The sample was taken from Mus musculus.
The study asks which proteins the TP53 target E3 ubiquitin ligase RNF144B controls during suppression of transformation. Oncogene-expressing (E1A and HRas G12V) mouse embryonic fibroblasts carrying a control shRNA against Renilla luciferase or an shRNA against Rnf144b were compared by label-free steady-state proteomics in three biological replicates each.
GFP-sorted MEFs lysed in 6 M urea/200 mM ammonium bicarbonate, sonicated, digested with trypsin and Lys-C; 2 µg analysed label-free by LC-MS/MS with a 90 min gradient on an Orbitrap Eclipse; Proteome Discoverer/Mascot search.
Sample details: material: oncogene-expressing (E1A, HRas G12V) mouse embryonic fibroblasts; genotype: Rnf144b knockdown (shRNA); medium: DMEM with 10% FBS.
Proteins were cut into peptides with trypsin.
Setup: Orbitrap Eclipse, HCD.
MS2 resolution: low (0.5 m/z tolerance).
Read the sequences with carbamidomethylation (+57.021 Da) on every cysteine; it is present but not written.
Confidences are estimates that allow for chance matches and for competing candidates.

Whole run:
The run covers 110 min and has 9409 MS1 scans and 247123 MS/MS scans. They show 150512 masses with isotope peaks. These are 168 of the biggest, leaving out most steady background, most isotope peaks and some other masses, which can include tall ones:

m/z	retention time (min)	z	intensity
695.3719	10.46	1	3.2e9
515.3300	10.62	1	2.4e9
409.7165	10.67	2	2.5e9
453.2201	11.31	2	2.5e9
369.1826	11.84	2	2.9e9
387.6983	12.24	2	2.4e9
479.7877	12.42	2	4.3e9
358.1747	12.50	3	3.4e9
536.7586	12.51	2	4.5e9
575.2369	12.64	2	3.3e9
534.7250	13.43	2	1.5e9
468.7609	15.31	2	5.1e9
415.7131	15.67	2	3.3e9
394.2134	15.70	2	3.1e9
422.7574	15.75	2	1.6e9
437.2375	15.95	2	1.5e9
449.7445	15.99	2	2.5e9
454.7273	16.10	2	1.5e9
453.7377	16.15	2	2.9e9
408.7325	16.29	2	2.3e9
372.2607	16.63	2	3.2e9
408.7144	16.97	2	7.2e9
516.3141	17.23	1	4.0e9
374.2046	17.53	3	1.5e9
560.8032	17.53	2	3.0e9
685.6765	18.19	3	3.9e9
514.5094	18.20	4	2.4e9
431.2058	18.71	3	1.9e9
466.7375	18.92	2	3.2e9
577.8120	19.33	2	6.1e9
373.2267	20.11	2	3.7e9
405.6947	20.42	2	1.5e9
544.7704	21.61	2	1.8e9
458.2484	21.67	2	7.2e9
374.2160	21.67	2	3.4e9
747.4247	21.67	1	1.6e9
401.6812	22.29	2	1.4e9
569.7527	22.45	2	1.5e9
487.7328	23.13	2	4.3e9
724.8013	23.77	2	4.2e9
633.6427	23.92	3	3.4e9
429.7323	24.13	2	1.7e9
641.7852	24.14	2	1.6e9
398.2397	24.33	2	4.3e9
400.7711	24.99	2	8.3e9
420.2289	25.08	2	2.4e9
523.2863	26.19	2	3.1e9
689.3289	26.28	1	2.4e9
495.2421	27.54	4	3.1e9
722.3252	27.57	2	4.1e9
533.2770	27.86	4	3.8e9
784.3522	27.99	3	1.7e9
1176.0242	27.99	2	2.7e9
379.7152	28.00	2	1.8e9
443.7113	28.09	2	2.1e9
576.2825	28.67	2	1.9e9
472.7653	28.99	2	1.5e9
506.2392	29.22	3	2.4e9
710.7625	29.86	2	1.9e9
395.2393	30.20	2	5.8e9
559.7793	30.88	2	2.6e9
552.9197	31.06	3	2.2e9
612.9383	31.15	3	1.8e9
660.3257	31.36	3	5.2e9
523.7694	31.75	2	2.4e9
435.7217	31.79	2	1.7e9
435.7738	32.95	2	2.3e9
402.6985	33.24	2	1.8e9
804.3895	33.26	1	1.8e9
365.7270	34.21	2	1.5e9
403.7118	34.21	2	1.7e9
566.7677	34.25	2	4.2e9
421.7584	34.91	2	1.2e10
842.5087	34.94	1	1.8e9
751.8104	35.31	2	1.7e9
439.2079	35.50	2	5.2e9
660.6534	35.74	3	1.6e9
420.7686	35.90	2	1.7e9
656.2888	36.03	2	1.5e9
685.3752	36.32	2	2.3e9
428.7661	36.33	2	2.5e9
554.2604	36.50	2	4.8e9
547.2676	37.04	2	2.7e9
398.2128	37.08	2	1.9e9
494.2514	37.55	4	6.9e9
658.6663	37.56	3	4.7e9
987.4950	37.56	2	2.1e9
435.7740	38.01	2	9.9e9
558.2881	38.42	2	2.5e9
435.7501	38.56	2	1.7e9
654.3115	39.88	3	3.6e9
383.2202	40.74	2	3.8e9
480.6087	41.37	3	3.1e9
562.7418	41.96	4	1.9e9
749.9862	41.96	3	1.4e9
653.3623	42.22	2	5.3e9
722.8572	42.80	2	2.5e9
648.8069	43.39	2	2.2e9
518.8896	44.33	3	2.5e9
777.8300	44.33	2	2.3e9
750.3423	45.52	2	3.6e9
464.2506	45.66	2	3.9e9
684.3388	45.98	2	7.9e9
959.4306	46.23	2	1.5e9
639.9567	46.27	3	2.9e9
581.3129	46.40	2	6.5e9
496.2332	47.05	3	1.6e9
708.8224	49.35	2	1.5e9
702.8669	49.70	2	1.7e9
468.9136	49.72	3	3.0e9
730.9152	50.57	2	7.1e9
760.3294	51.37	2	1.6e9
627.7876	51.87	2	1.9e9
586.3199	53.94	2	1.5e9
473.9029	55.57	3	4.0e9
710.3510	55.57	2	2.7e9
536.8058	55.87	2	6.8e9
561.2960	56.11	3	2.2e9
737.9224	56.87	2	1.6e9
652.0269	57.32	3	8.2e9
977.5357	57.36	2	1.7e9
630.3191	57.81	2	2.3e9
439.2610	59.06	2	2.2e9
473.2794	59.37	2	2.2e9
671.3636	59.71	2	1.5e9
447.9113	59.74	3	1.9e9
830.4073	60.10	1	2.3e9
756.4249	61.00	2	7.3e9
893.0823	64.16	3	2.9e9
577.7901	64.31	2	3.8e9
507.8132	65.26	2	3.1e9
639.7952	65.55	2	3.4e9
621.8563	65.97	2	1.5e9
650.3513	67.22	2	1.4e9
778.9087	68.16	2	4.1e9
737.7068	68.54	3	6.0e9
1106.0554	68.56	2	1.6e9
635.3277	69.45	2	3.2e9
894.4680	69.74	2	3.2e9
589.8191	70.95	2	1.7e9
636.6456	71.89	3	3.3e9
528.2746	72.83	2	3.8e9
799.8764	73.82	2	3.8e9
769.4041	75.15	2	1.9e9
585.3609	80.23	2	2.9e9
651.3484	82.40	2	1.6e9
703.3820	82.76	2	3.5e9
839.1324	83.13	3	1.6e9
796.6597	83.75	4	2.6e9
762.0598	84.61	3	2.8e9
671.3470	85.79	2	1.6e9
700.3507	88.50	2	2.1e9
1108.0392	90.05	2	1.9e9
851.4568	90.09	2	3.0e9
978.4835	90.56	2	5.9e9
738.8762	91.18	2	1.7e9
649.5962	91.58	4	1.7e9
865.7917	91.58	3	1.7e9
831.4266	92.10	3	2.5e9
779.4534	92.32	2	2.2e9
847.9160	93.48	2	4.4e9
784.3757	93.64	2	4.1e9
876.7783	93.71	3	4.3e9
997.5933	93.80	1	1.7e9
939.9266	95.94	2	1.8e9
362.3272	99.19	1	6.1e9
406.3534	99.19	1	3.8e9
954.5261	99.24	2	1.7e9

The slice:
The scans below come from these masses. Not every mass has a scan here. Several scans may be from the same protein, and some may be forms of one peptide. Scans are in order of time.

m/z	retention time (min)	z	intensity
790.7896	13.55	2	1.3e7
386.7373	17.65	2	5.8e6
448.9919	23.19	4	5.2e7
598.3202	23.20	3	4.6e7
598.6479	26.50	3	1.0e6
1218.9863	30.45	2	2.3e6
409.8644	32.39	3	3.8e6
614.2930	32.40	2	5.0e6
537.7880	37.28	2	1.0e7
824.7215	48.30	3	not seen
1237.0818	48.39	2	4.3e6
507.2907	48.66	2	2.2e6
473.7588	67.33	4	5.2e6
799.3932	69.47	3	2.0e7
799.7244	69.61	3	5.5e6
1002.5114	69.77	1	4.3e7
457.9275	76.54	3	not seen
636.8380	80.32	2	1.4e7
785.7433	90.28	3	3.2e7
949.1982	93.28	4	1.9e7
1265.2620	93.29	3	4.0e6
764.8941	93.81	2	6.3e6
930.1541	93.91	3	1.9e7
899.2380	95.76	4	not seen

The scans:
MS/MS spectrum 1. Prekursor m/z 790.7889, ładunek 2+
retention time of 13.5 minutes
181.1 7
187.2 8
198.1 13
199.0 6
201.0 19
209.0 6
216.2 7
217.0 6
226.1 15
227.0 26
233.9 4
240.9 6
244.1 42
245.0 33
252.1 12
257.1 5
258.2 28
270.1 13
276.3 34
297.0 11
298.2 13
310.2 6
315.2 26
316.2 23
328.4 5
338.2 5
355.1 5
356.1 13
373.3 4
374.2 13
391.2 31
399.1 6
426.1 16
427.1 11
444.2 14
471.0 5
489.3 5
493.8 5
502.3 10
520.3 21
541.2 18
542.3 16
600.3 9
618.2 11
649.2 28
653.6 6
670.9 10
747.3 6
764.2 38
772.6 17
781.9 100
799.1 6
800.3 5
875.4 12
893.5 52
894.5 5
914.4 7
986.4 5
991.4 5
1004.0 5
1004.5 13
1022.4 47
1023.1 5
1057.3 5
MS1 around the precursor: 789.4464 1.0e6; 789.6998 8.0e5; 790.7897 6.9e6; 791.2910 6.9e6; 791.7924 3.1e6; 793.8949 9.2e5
Peptide candidates: {"QDAEDEEDEEDEK": "99%"}
From: Nuclear migration protein nudC (Nudc, O35685)
Ion assignments: 276.3 = y2+, 391.2 = y3+, 520.3 = y4+, 649.2 = y5+, 764.2 = y6+, 893.5 = y7+, 1022.4 = y8+, 244.1 = b2+, 315.2 = b3+, 444.2 = b4+, 258.2 = y2-H2O+, 373.3 = y3-H2O+, 374.2 = y3-NH3+, 502.3 = y4-H2O+, 747.3 = y6-NH3+, 875.4 = y7-H2O+, 226.1 = b2-H2O+, 227.0 = b2-NH3+, 297.0 = b3-H2O+, 298.2 = b3-NH3+, 426.1 = b4-H2O+, 541.2 = b5-H2O+, 914.4 = b8-H2O+, 216.2 = a2+, 781.9 = parent-H2O++, 894.5 = y7+ 13C

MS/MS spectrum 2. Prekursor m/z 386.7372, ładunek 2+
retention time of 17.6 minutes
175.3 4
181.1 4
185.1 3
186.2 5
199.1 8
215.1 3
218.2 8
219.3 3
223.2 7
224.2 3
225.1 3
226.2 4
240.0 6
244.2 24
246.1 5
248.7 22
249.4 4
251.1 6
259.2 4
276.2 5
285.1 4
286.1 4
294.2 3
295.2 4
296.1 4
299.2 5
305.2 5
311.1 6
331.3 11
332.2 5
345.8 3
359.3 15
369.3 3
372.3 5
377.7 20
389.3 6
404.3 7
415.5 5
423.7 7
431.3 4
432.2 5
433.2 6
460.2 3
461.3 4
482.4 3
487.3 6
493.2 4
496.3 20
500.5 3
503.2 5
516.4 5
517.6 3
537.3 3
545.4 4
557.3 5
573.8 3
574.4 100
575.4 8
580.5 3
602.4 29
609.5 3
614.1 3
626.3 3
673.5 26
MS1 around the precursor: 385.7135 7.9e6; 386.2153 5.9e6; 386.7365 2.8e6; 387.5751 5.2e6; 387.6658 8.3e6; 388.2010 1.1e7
Peptide candidates: {"VVGQLTR": "95%"}
From: PRKC apoptosis WT1 regulator protein (Pawr, Q925B0)
Ion assignments: 276.2 = y2+, 389.3 = y3+, 574.4 = y5+, 673.5 = y6+, 199.1 = b2+, 181.1 = b2-H2O+, 377.7 = parent-H2O++, 575.4 = y5+ 13C

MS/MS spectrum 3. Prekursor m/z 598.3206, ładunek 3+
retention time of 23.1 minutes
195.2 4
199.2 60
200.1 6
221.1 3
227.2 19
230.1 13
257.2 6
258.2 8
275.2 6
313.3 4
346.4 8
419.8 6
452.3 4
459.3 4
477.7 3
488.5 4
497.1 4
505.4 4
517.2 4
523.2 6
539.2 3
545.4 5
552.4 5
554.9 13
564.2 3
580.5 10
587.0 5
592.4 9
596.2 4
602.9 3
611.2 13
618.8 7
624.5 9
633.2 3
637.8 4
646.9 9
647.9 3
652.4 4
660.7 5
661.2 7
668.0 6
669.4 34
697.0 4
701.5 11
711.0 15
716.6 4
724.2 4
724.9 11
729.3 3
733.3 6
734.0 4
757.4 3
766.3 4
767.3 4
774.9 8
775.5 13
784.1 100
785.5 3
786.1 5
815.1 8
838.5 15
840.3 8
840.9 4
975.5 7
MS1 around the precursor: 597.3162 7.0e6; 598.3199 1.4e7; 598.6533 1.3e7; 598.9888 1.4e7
Peptide candidates: {"LITQTFNHHNQLAQK": "99%"}
From: Nuclear migration protein nudC (Nudc, O35685)
Ion assignments: 275.2 = y2+, 459.3 = y4+, 701.5 = y6+, 838.5 = y7+, 419.8 = y7++, 975.5 = y8+, 488.5 = y8++, 545.4 = y9++, 618.8 = y10++, 669.4 = y11++, 733.3 = y12++, 784.1 = y13++, 227.2 = b2+, 668.0 = b11++, 257.2 = y2-H2O+, 774.9 = y13-H2O++, 815.1 = b14-H2O++, 199.2 = a2+, 592.4 = parent-H2O+++

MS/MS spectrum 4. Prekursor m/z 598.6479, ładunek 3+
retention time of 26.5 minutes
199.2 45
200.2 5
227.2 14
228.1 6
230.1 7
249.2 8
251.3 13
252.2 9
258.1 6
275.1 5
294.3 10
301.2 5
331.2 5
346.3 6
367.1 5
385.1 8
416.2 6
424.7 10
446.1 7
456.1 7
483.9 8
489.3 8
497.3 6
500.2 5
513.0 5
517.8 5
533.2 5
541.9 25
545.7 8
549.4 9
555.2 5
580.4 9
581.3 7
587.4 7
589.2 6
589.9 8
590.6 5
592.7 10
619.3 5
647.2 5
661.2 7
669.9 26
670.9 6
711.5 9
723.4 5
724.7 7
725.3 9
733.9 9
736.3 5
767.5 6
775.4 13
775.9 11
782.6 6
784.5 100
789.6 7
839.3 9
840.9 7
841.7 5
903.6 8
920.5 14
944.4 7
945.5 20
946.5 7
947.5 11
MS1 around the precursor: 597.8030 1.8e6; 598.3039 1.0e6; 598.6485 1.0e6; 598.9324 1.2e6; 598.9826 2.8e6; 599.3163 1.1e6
Relative to scan 3, this peptide measures about 0.98 Da heavier. The peaks in common include scan 3's b2+, y2+, y9++, y11++ and y13++.
Peptide candidates: {"LITQTFNHHN(+0.98)QLAQK": "85%", "LITQTFN(+0.98)HHNQLAQK": "10%"}
From: Nuclear migration protein nudC (Nudc, O35685)
Ion assignments under the best match: 275.1 = y2+, 346.3 = y3+, 587.4 = y5+, 294.3 = y5++, 839.3 = y7+, 545.7 = y9++, 619.3 = y10++, 669.9 = y11++, 733.9 = y12++, 784.5 = y13++, 840.9 = y14++, 227.2 = b2+, 456.1 = b4+, 775.4 = y13-H2O++, 199.2 = a2+, 483.9 = b12+++ or y12-H2O+++, 592.7 = parent-H2O+++

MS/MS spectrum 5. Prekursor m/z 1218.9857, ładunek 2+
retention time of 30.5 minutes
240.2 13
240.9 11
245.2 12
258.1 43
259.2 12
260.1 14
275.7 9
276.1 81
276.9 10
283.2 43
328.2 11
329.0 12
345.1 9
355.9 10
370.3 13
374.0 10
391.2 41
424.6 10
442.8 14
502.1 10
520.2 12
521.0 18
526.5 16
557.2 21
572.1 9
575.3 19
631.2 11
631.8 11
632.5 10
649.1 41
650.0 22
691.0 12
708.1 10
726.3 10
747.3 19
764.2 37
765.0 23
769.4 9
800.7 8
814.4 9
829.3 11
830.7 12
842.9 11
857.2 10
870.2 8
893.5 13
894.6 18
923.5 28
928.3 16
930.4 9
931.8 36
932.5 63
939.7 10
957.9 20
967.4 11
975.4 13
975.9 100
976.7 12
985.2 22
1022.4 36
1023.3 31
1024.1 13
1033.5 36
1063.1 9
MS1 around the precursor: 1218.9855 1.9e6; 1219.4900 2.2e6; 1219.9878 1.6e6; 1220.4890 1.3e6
Against scan 1, this peptide measures about 856.39 Da heavier. Recurring here: that scan's y2+, y3+, y4+, y5+, y6+, y7+ and y8+.
Peptide candidates: {"N(+0.98)GSLDSPGKQDAEDEEDEEDEK": "75%"}
From: Nuclear migration protein nudC (Nudc, O35685), if the peptide is right
Ion assignments: 276.1 = y2+, 391.2 = y3+, 520.2 = y4+, 649.1 = y5+, 764.2 = y6+, 893.5 = y7+, 1022.4 = y8+, 931.8 = y16++, 975.4 = y17++, 260.1 = b3+, 575.3 = b6+, 857.2 = b9+, 631.2 = y5-H2O+, 747.3 = y6-NH3+, 557.2 = b6-H2O+, 967.4 = b10-H2O+, 345.1 = a4+, 829.3 = a9+, 650.0 = y5+ 13C, 765.0 = y6+ 13C

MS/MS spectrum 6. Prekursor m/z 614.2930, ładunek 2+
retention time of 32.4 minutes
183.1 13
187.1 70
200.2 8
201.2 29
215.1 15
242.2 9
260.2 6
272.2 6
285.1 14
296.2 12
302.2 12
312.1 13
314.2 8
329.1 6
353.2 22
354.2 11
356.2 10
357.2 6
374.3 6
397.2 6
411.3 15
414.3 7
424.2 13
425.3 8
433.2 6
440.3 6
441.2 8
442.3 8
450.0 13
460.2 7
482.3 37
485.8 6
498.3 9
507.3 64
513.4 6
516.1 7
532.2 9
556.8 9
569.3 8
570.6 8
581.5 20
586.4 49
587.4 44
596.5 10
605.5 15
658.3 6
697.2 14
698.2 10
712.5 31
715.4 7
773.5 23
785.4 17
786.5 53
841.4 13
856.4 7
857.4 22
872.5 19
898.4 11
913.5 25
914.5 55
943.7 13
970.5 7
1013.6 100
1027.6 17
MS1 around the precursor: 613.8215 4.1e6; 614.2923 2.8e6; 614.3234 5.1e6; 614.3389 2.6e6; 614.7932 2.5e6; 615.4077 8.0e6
Peptide candidates: {"DVN(+0.98)GEMVAVHR": "95%"}
From: DNA repair protein RAD50 (Rad50, P70388)
Ion assignments: 411.3 = y3+, 482.3 = y4+, 581.5 = y5+, 712.5 = y6+, 841.4 = y7+, 450.0 = y8++, 1013.6 = y9+, 507.3 = y9++, 556.8 = y10++, 215.1 = b2+, 516.1 = b5+, 187.1 = a2+, 302.2 = a3+, 312.1 = b3-H2O+ or y2+, 898.4 = y8+ or b9-H2O+, 605.5 = parent-H2O++

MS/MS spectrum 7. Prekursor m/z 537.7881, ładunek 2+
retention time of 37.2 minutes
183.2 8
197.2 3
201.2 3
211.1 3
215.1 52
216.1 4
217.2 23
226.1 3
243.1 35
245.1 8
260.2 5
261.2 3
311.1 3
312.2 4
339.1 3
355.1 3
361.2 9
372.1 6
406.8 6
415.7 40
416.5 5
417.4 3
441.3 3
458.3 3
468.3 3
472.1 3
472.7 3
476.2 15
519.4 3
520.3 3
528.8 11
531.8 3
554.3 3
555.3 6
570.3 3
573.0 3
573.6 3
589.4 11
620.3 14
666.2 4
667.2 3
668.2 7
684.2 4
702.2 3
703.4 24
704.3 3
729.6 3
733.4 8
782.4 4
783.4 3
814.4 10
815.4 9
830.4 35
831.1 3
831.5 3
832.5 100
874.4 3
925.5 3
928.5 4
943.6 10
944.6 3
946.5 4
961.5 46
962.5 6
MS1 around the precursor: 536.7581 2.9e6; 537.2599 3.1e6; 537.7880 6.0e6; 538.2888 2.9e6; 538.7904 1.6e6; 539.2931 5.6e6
Peptide candidates: {"LEENIDTIK": "99%"}
From: DNA repair protein RAD50 (Rad50, P70388)
Ion assignments: 260.2 = y2+, 361.2 = y3+, 476.2 = y4+, 589.4 = y5+, 703.4 = y6+, 832.5 = y7+, 961.5 = y8+, 243.1 = b2+, 372.1 = b3+, 928.5 = b8+, 814.4 = y7-H2O+, 943.6 = y8-H2O+, 468.3 = b4-H2O+, 215.1 = a2+, 528.8 = parent-H2O++, 704.3 = y6+ 13C, 962.5 = y8+ 13C

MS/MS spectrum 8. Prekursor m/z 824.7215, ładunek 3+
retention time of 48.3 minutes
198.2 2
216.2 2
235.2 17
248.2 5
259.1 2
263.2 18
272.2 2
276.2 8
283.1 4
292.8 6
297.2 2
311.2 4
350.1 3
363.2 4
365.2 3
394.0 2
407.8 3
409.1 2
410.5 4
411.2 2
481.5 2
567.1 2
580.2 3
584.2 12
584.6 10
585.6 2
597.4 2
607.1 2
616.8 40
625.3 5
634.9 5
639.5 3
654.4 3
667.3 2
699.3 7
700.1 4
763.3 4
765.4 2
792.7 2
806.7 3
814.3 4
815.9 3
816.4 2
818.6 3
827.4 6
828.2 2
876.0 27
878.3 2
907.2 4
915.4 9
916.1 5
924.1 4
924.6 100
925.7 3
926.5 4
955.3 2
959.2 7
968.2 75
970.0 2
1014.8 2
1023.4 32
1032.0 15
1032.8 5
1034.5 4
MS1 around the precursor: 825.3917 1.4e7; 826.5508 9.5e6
Peptide candidates: {"VYFQSPPGAAGEGPGGADDDGPVRR": "90%"}
From: Protein phosphatase 1 regulatory subunit 14B (Ppp1r14b, Q62084)
Ion assignments: 584.2 = y5+, 814.3 = y7+, 634.9 = y13++, 827.4 = y18++, 876.0 = y19++, 924.6 = y20++, 616.8 = y20+++, 968.2 = y21++, 1032.0 = y22++, 263.2 = b2+, 625.3 = b5+, 915.4 = y20-H2O++, 235.2 = a2+, 1023.4 = y22-H2O++ or y22-NH3++

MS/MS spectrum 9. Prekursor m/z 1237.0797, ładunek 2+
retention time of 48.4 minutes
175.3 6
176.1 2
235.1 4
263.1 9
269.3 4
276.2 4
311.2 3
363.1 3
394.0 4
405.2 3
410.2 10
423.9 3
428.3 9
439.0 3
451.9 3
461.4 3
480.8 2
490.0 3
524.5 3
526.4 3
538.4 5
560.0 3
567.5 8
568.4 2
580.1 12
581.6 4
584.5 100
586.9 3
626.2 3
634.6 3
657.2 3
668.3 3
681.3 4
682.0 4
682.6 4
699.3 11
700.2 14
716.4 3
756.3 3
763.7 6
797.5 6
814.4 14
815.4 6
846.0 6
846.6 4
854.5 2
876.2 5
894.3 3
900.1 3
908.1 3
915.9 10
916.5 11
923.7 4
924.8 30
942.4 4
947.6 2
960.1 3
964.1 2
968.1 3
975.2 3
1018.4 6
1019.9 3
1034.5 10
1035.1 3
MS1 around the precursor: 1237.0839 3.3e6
Peptide candidates: {"VYFQSPPGAAGEGPGGADDDGPVRR picked at isotope +1": "99%"}
From: Protein phosphatase 1 regulatory subunit 14B (Ppp1r14b, Q62084)
Ion assignments: 175.3 = y1+, 584.5 = y5+, 699.3 = y6+, 814.4 = y7+, 924.8 = y20++, 263.1 = b2+, 410.2 = b3+, 538.4 = b4+, 947.6 = b9+, 1018.4 = b10+, 567.5 = y5-NH3+, 681.3 = y6-H2O+, 235.1 = a2+, 568.4 = y5-NH3+ 13C, 815.4 = y7+ 13C

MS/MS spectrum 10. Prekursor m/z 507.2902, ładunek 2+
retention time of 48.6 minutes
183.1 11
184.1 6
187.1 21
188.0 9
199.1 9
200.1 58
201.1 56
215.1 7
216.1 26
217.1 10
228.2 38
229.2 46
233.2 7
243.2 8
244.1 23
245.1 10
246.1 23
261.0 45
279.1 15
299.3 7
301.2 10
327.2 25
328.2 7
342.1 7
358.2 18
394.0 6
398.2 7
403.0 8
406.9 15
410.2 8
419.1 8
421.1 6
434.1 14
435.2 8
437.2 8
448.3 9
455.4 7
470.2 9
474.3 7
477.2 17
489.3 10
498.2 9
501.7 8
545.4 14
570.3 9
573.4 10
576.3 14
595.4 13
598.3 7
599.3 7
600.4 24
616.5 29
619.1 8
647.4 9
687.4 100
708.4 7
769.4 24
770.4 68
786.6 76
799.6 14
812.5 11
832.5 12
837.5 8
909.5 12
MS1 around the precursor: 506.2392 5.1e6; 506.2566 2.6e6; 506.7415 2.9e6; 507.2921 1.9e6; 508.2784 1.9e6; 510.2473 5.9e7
Peptide candidates: {"LAAAAALGEAR": "70%"}
From: Zinc finger protein 707 (Zfp707, F6QUN2), if the peptide is right
Ion assignments: 246.1 = y2+, 545.4 = y5+, 616.5 = y6+, 687.4 = y7+, 327.2 = b4+, 398.2 = b5+, 229.2 = y2-NH3+, 358.2 = y3-NH3+, 598.3 = y6-H2O+, 599.3 = y6-NH3+, 299.3 = a4+, 228.2 = a3+ or y2-H2O+, 498.2 = parent-H2O++

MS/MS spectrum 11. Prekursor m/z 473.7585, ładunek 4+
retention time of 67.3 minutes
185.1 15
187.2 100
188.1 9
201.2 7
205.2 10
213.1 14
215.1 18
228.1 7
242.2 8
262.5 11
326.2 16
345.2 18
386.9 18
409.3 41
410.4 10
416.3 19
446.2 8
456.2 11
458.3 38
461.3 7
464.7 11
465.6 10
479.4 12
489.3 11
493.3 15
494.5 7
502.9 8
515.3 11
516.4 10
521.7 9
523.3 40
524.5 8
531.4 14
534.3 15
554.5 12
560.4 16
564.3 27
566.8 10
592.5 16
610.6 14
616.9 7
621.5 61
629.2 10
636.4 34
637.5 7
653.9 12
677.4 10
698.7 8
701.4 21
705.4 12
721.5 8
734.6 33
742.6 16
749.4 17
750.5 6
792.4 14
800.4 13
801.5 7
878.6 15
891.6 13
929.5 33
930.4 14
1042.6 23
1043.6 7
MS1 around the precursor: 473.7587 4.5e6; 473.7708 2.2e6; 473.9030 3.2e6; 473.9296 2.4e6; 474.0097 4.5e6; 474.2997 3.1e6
Peptide candidates: {"TLGN(+0.98)GRPFAVELLNPHR": "90%"}
From: tRNA pseudouridine synthase Pus10 (Pus10, Q9D3U0)
Ion assignments: 409.3 = y3+, 205.2 = y3++, 523.3 = y4+, 636.4 = y5+, 749.4 = y6+, 878.6 = y7+, 489.3 = y8++, 502.9 = y13+++, 215.1 = b2+, 458.3 = b9++, 629.2 = b12++, 742.6 = b14++, 187.2 = a2+, 410.4 = y3+ 13C, 524.5 = y4+ 13C, 637.5 = y5+ 13C, 750.5 = y6+ 13C

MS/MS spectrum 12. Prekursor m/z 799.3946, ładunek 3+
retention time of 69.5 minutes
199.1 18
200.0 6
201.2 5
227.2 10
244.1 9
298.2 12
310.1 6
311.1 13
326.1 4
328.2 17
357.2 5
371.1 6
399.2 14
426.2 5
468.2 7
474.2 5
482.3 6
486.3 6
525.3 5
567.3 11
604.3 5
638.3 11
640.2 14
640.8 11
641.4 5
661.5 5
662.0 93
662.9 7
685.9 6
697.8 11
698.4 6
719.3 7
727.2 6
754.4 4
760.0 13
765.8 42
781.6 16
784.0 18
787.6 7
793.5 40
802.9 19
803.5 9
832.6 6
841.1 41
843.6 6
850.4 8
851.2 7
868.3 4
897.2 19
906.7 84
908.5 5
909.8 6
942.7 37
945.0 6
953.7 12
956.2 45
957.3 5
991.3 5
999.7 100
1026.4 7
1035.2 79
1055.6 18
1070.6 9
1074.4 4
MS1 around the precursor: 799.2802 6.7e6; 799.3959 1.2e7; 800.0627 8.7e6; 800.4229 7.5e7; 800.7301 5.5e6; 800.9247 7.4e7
Peptide candidates: {"TPEASVMNEDPISNLCRPPLR": "99%"}
From: Torsin-1A-interacting protein 1 (Tor1aip1, Q921T2)
Ion assignments: 482.3 = y4+, 638.3 = y5+, 662.0 = y11++, 784.0 = y13++, 841.1 = y14++, 906.7 = y15++, 956.2 = y16++, 999.7 = y17++, 1035.2 = y18++, 765.8 = y20+++, 199.1 = b2+, 328.2 = b3+, 399.2 = b4+, 486.3 = b5+, 1074.4 = b10+, 310.1 = b3-H2O+, 468.2 = b5-H2O+, 567.3 = b6-H2O+, 698.4 = b7-H2O+, 793.5 = parent-H2O+++

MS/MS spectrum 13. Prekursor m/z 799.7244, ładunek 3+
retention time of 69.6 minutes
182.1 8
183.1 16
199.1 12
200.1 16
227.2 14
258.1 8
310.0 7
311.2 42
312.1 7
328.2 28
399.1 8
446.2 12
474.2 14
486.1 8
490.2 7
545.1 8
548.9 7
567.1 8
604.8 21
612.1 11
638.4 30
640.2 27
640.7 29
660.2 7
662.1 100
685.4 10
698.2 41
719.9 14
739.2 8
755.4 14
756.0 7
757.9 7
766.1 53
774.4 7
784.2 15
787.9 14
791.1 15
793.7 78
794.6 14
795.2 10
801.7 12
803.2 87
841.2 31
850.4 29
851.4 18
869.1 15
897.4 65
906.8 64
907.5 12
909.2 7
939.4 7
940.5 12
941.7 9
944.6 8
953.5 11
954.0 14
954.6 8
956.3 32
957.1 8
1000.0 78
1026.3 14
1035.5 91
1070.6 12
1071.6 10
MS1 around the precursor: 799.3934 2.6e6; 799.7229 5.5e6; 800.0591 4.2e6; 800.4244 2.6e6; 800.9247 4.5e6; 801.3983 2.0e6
Compared with scan 12, the neutral mass is about 0.99 Da heavier. Recurring here: scan 12's y5+, y11++, y14++, y15++, y16++, y17++, y18++ and y20+++.
Peptide candidates: {"TPEASVMNEDPISN(+0.98)LCRPPLR": "85%"}
From: Torsin-1A-interacting protein 1 (Tor1aip1, Q921T2)
Ion assignments: 638.4 = y5+, 662.1 = y11++, 719.9 = y12++, 841.2 = y14++, 906.8 = y15++, 956.3 = y16++, 1000.0 = y17++, 1035.5 = y18++, 766.1 = y20+++, 199.1 = b2+, 328.2 = b3+, 399.1 = b4+, 486.1 = b5+, 310.0 = b3-H2O+, 793.7 = parent-H2O+++

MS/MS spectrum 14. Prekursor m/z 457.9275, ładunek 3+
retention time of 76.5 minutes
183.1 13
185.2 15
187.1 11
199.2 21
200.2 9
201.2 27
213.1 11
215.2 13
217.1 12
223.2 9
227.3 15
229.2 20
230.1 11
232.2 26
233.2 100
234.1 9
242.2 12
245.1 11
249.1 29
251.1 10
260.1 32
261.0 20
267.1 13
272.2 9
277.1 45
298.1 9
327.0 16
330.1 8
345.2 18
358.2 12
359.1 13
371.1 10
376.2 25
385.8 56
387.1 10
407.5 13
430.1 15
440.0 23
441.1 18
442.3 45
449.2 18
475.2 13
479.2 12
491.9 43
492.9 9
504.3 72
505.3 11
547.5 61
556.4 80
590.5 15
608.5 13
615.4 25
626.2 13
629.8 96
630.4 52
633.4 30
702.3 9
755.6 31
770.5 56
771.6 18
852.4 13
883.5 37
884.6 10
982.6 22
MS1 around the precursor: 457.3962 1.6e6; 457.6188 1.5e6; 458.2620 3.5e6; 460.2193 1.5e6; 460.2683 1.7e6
Peptide candidates: {"LFEVLHEPFLK": "99%"}
From: DNA excision repair protein ERCC-1 (Ercc1, P07903)
Ion assignments: 260.1 = y2+, 504.3 = y4+, 633.4 = y5+, 770.5 = y6+, 385.8 = y6++, 883.5 = y7+, 442.3 = y7++, 982.6 = y8+, 491.9 = y8++, 556.4 = y9++, 629.8 = y10++, 242.2 = y2-H2O+, 233.2 = a2+, 505.3 = y4+ 13C, 771.6 = y6+ 13C, 884.6 = y7+ 13C

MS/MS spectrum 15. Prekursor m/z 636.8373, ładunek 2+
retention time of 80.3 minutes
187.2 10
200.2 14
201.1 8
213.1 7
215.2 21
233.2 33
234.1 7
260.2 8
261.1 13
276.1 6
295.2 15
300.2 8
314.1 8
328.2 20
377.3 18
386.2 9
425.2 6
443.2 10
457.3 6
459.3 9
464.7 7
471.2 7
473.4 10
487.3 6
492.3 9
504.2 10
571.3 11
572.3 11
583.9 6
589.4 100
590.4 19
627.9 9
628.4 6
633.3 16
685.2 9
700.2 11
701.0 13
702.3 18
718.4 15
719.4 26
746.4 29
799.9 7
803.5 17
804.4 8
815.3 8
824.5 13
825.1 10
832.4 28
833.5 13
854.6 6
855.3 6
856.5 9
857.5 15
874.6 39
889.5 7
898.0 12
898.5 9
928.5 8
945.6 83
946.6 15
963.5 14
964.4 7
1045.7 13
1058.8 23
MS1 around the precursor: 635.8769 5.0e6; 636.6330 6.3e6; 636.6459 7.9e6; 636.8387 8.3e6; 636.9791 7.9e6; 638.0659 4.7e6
Peptide candidates: {"VDIAQLEEDLK": "99%"}
From: Hyaluronan mediated motility receptor (Hmmr, Q00547)
Ion assignments: 260.2 = y2+, 504.2 = y4+, 633.3 = y5+, 746.4 = y6+, 874.6 = y7+, 945.6 = y8+, 473.4 = y8++, 215.2 = b2+, 328.2 = b3+, 898.5 = b8+, 487.3 = y4-NH3+, 856.5 = y7-H2O+, 857.5 = y7-NH3+, 928.5 = y8-NH3+, 187.2 = a2+, 300.2 = a3+, 627.9 = parent-H2O++, 946.6 = y8+ 13C

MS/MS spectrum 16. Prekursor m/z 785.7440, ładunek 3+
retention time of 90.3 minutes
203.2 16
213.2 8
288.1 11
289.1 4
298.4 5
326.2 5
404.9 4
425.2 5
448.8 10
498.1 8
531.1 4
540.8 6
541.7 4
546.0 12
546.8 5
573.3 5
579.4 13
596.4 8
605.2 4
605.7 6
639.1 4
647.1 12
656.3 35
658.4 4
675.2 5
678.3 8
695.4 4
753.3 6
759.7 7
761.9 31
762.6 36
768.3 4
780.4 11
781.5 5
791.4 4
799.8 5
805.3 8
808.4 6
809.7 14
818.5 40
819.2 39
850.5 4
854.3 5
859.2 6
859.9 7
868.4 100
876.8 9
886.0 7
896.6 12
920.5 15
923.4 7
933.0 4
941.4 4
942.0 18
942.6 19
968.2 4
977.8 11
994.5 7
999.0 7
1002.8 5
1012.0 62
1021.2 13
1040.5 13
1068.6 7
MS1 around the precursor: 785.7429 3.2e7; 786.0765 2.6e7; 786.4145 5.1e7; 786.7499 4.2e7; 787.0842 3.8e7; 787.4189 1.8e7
Peptide candidates: {"RGIHCAIDASQTPDIVFASILA": "99%"}
From: Adenylate kinase 2, mitochondrial (Ak2, Q9WTP6)
Ion assignments: 203.2 = y2+, 808.4 = b7+, 923.4 = b8+, 994.5 = b9+, 656.3 = b12++, 761.9 = b14++, 818.5 = b15++, 546.0 = b15+++, 868.4 = b16++, 579.4 = b16+++, 941.4 = b17++, 678.3 = b6-NH3+, 791.4 = b7-NH3+, 596.4 = b11-H2O++ or a5+

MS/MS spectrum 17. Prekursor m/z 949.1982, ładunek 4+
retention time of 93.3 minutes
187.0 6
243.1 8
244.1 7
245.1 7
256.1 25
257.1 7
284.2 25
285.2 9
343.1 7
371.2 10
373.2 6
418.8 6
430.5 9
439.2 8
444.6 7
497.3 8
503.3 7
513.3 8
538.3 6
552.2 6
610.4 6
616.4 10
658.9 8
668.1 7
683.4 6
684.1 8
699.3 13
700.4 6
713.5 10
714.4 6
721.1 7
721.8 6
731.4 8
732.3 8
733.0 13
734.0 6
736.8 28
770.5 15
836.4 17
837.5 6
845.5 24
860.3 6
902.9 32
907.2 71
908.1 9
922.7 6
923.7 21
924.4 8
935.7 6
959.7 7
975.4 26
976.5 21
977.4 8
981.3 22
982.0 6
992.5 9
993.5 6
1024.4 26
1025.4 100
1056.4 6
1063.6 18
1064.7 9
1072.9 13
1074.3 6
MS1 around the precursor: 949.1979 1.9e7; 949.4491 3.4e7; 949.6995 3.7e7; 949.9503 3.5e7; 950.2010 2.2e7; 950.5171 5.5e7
Peptide candidates: {"GLPWSCSIEDVQNFLSDCTIHDGVAGVHFIYTR": "90%"}
From: Heterogeneous nuclear ribonucleoprotein F (Hnrnpf, Q9Z2X1)
Ion assignments: 439.2 = y3+, 552.2 = y4+, 699.3 = y5+, 836.4 = y6+, 418.8 = y6++, 992.5 = y8+, 1063.6 = y9+, 923.7 = y16++, 981.3 = y17++, 1024.4 = y18++, 513.3 = a5+, 975.4 = y8-NH3+ or b17++, 700.4 = y5+ 13C, 837.5 = y6+ 13C, 993.5 = y8+ 13C, 1064.7 = y9+ 13C

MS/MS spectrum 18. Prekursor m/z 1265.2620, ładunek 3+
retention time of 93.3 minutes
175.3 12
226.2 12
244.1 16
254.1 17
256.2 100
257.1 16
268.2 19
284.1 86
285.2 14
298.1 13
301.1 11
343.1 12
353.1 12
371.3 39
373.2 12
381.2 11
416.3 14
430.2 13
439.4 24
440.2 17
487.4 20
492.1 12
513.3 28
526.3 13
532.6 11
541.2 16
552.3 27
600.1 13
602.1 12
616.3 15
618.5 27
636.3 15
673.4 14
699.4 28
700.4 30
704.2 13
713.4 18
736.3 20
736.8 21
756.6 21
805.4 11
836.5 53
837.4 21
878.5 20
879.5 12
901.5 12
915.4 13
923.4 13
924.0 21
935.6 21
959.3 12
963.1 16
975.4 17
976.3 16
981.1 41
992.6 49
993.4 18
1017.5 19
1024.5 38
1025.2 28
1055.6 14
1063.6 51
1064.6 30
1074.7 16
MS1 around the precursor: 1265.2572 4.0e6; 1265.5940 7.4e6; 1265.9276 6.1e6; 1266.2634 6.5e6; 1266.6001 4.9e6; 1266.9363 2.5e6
The same neutral mass as scan 17, in a different charge state and at about the same time. The peaks in common include that scan's y4+, y5+, y6+, y8+, y9+, y17++ and y18++.
Peptide candidates: {"GLPWSCSIEDVQNFLSDCTIHDGVAGVHFIYTR": "90%"}
From: Heterogeneous nuclear ribonucleoprotein F (Hnrnpf, Q9Z2X1)
Ion assignments: 175.3 = y1+, 552.3 = y4+, 699.4 = y5+, 836.5 = y6+, 935.6 = y7+, 992.6 = y8+, 1063.6 = y9+, 981.1 = y17++, 1024.5 = y18++, 268.2 = b3+, 901.5 = b8+, 673.4 = a6+, 837.4 = y6+ 13C, 993.4 = y8+ 13C, 1064.6 = y9+ 13C

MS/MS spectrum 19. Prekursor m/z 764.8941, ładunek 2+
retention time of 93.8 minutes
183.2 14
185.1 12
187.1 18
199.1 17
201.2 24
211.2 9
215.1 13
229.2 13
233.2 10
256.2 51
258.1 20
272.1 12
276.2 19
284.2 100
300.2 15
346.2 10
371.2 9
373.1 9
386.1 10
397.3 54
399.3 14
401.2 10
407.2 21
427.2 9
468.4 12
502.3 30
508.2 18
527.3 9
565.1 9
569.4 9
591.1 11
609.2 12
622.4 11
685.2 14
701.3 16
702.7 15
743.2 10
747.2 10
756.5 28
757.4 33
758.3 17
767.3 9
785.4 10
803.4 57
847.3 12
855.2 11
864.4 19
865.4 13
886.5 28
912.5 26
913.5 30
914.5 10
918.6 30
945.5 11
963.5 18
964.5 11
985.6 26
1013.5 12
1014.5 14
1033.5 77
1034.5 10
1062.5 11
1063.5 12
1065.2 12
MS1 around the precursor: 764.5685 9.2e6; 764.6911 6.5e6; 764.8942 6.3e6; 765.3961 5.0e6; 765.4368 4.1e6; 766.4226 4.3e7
Peptide candidates: {"PWLVDDWDLITR": "99%"}
From: Mortality factor 4-like protein 1 (Morf4l1, P60762)
Ion assignments: 276.2 = y2+, 502.3 = y4+, 803.4 = y6+, 918.6 = y7+, 1033.5 = y8+, 284.2 = b2+, 397.3 = b3+, 912.5 = b7+, 256.2 = a2+, 468.4 = a4+, 1034.5 = y8+ 13C

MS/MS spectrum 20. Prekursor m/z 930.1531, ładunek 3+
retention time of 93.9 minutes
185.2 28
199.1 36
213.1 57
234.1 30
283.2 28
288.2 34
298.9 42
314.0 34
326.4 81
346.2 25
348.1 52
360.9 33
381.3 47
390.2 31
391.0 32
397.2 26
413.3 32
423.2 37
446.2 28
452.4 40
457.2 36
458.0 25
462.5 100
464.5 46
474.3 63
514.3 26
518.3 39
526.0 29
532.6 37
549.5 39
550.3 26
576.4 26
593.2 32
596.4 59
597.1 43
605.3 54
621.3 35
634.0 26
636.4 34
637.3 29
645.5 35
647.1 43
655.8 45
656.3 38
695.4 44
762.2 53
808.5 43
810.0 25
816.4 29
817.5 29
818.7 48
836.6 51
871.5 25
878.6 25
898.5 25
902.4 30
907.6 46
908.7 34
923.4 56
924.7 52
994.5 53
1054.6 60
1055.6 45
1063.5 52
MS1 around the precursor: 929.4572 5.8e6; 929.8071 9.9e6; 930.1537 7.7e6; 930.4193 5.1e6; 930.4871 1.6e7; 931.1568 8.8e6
Relative to scan 16, this peptide measures about 433.23 Da heavier. Recurring here: scan 16's b7+, b8+, b9+, b14++ and b15++. Shifted by that mass: scan 16's y2+ to 636.4 (y6+ here).
Peptide candidates: {"RGIHCAIDASQTPDIVFASILAAFSK": "99%"}
From: Adenylate kinase 2, mitochondrial (Ak2, Q9WTP6)
Ion assignments: 234.1 = y2+, 381.3 = y3+, 452.4 = y4+, 636.4 = y6+, 836.6 = y8+, 907.6 = y9+, 1054.6 = y10+, 634.0 = y12++, 695.4 = b6+, 808.5 = b7+, 923.4 = b8+, 462.5 = b8++, 994.5 = b9+, 605.3 = b11++, 762.2 = b14++, 818.7 = b15++, 446.2 = b4-H2O+, 1055.6 = y10+ 13C

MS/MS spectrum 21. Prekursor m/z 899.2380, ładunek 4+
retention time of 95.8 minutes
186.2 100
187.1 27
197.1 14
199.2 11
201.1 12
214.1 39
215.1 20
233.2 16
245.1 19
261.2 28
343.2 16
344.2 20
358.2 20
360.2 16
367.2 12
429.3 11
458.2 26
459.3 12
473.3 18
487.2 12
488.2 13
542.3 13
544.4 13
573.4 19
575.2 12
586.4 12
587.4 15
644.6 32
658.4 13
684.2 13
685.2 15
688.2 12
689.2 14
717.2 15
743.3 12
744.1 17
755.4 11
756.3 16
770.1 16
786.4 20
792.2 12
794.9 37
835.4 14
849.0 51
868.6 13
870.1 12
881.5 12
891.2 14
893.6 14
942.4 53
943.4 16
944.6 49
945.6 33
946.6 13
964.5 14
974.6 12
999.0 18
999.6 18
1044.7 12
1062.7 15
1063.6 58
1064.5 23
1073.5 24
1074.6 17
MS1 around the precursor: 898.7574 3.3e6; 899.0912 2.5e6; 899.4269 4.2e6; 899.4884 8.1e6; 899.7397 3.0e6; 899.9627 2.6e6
Peptide candidates: {"LAATAFITQGVPVYLFSDITPTPFVPYTVSHLK": "90%"}
From: Phosphopentomutase (Pgm2, Q7TSV4)
Ion assignments: 944.6 = y8+, 644.6 = y11++, 575.2 = b6+, 688.2 = b7+, 974.6 = b10+, 1073.5 = b11+, 945.6 = y8+ 13C, 1074.6 = b11+ 13C

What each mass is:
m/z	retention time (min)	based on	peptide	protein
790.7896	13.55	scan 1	QDAEDEEDEEDEK	Nudc
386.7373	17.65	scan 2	VVGQLTR	Pawr
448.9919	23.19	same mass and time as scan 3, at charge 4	LITQTFNHHNQLAQK	Nudc
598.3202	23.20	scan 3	LITQTFNHHNQLAQK	Nudc
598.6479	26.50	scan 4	LITQTFNHHN(+0.98)QLAQK (site uncertain)	Nudc
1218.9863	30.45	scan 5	N(+0.98)GSLDSPGKQDAEDEEDEEDEK (uncertain)	Nudc, if the peptide is right
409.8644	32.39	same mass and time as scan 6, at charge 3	DVN(+0.98)GEMVAVHR	Rad50
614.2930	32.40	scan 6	DVN(+0.98)GEMVAVHR	Rad50
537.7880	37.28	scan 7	LEENIDTIK	Rad50
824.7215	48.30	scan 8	VYFQSPPGAAGEGPGGADDDGPVRR	Ppp1r14b
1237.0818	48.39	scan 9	VYFQSPPGAAGEGPGGADDDGPVRR picked at isotope +1	Ppp1r14b
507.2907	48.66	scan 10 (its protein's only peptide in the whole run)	LAAAAALGEAR (uncertain)	Zfp707, if the peptide is right (rests on one peptide)
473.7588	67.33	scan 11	TLGN(+0.98)GRPFAVELLNPHR	Pus10
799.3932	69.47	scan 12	TPEASVMNEDPISNLCRPPLR	Tor1aip1
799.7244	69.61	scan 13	TPEASVMNEDPISN(+0.98)LCRPPLR	Tor1aip1
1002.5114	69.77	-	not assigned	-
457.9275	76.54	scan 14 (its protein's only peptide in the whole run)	LFEVLHEPFLK	Ercc1 (rests on one peptide)
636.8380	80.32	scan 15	VDIAQLEEDLK	Hmmr
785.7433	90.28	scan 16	RGIHCAIDASQTPDIVFASILA	Ak2
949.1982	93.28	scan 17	GLPWSCSIEDVQNFLSDCTIHDGVAGVHFIYTR	Hnrnpf
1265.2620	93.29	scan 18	GLPWSCSIEDVQNFLSDCTIHDGVAGVHFIYTR	Hnrnpf
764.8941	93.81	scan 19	PWLVDDWDLITR	Morf4l1
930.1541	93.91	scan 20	RGIHCAIDASQTPDIVFASILAAFSK	Ak2
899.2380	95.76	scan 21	LAATAFITQGVPVYLFSDITPTPFVPYTVSHLK	Pgm2

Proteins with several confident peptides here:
- Scans 1, 3 and 4: 2 peptides of Nuclear migration protein nudC (Nudc, O35685). These scans cover residues 54-68 and 143-155 of its 332 residues. Scan 5 may belong here too.
- Scans 6 and 7: 2 peptides of DNA repair protein RAD50 (Rad50, P70388). These scans cover residues 88-98 and 1060-1068 of its 1312 residues.
- Scans 16 and 20: 2 peptides of Adenylate kinase 2, mitochondrial (Ak2, Q9WTP6). These scans cover residues 204-229 of its 239 residues.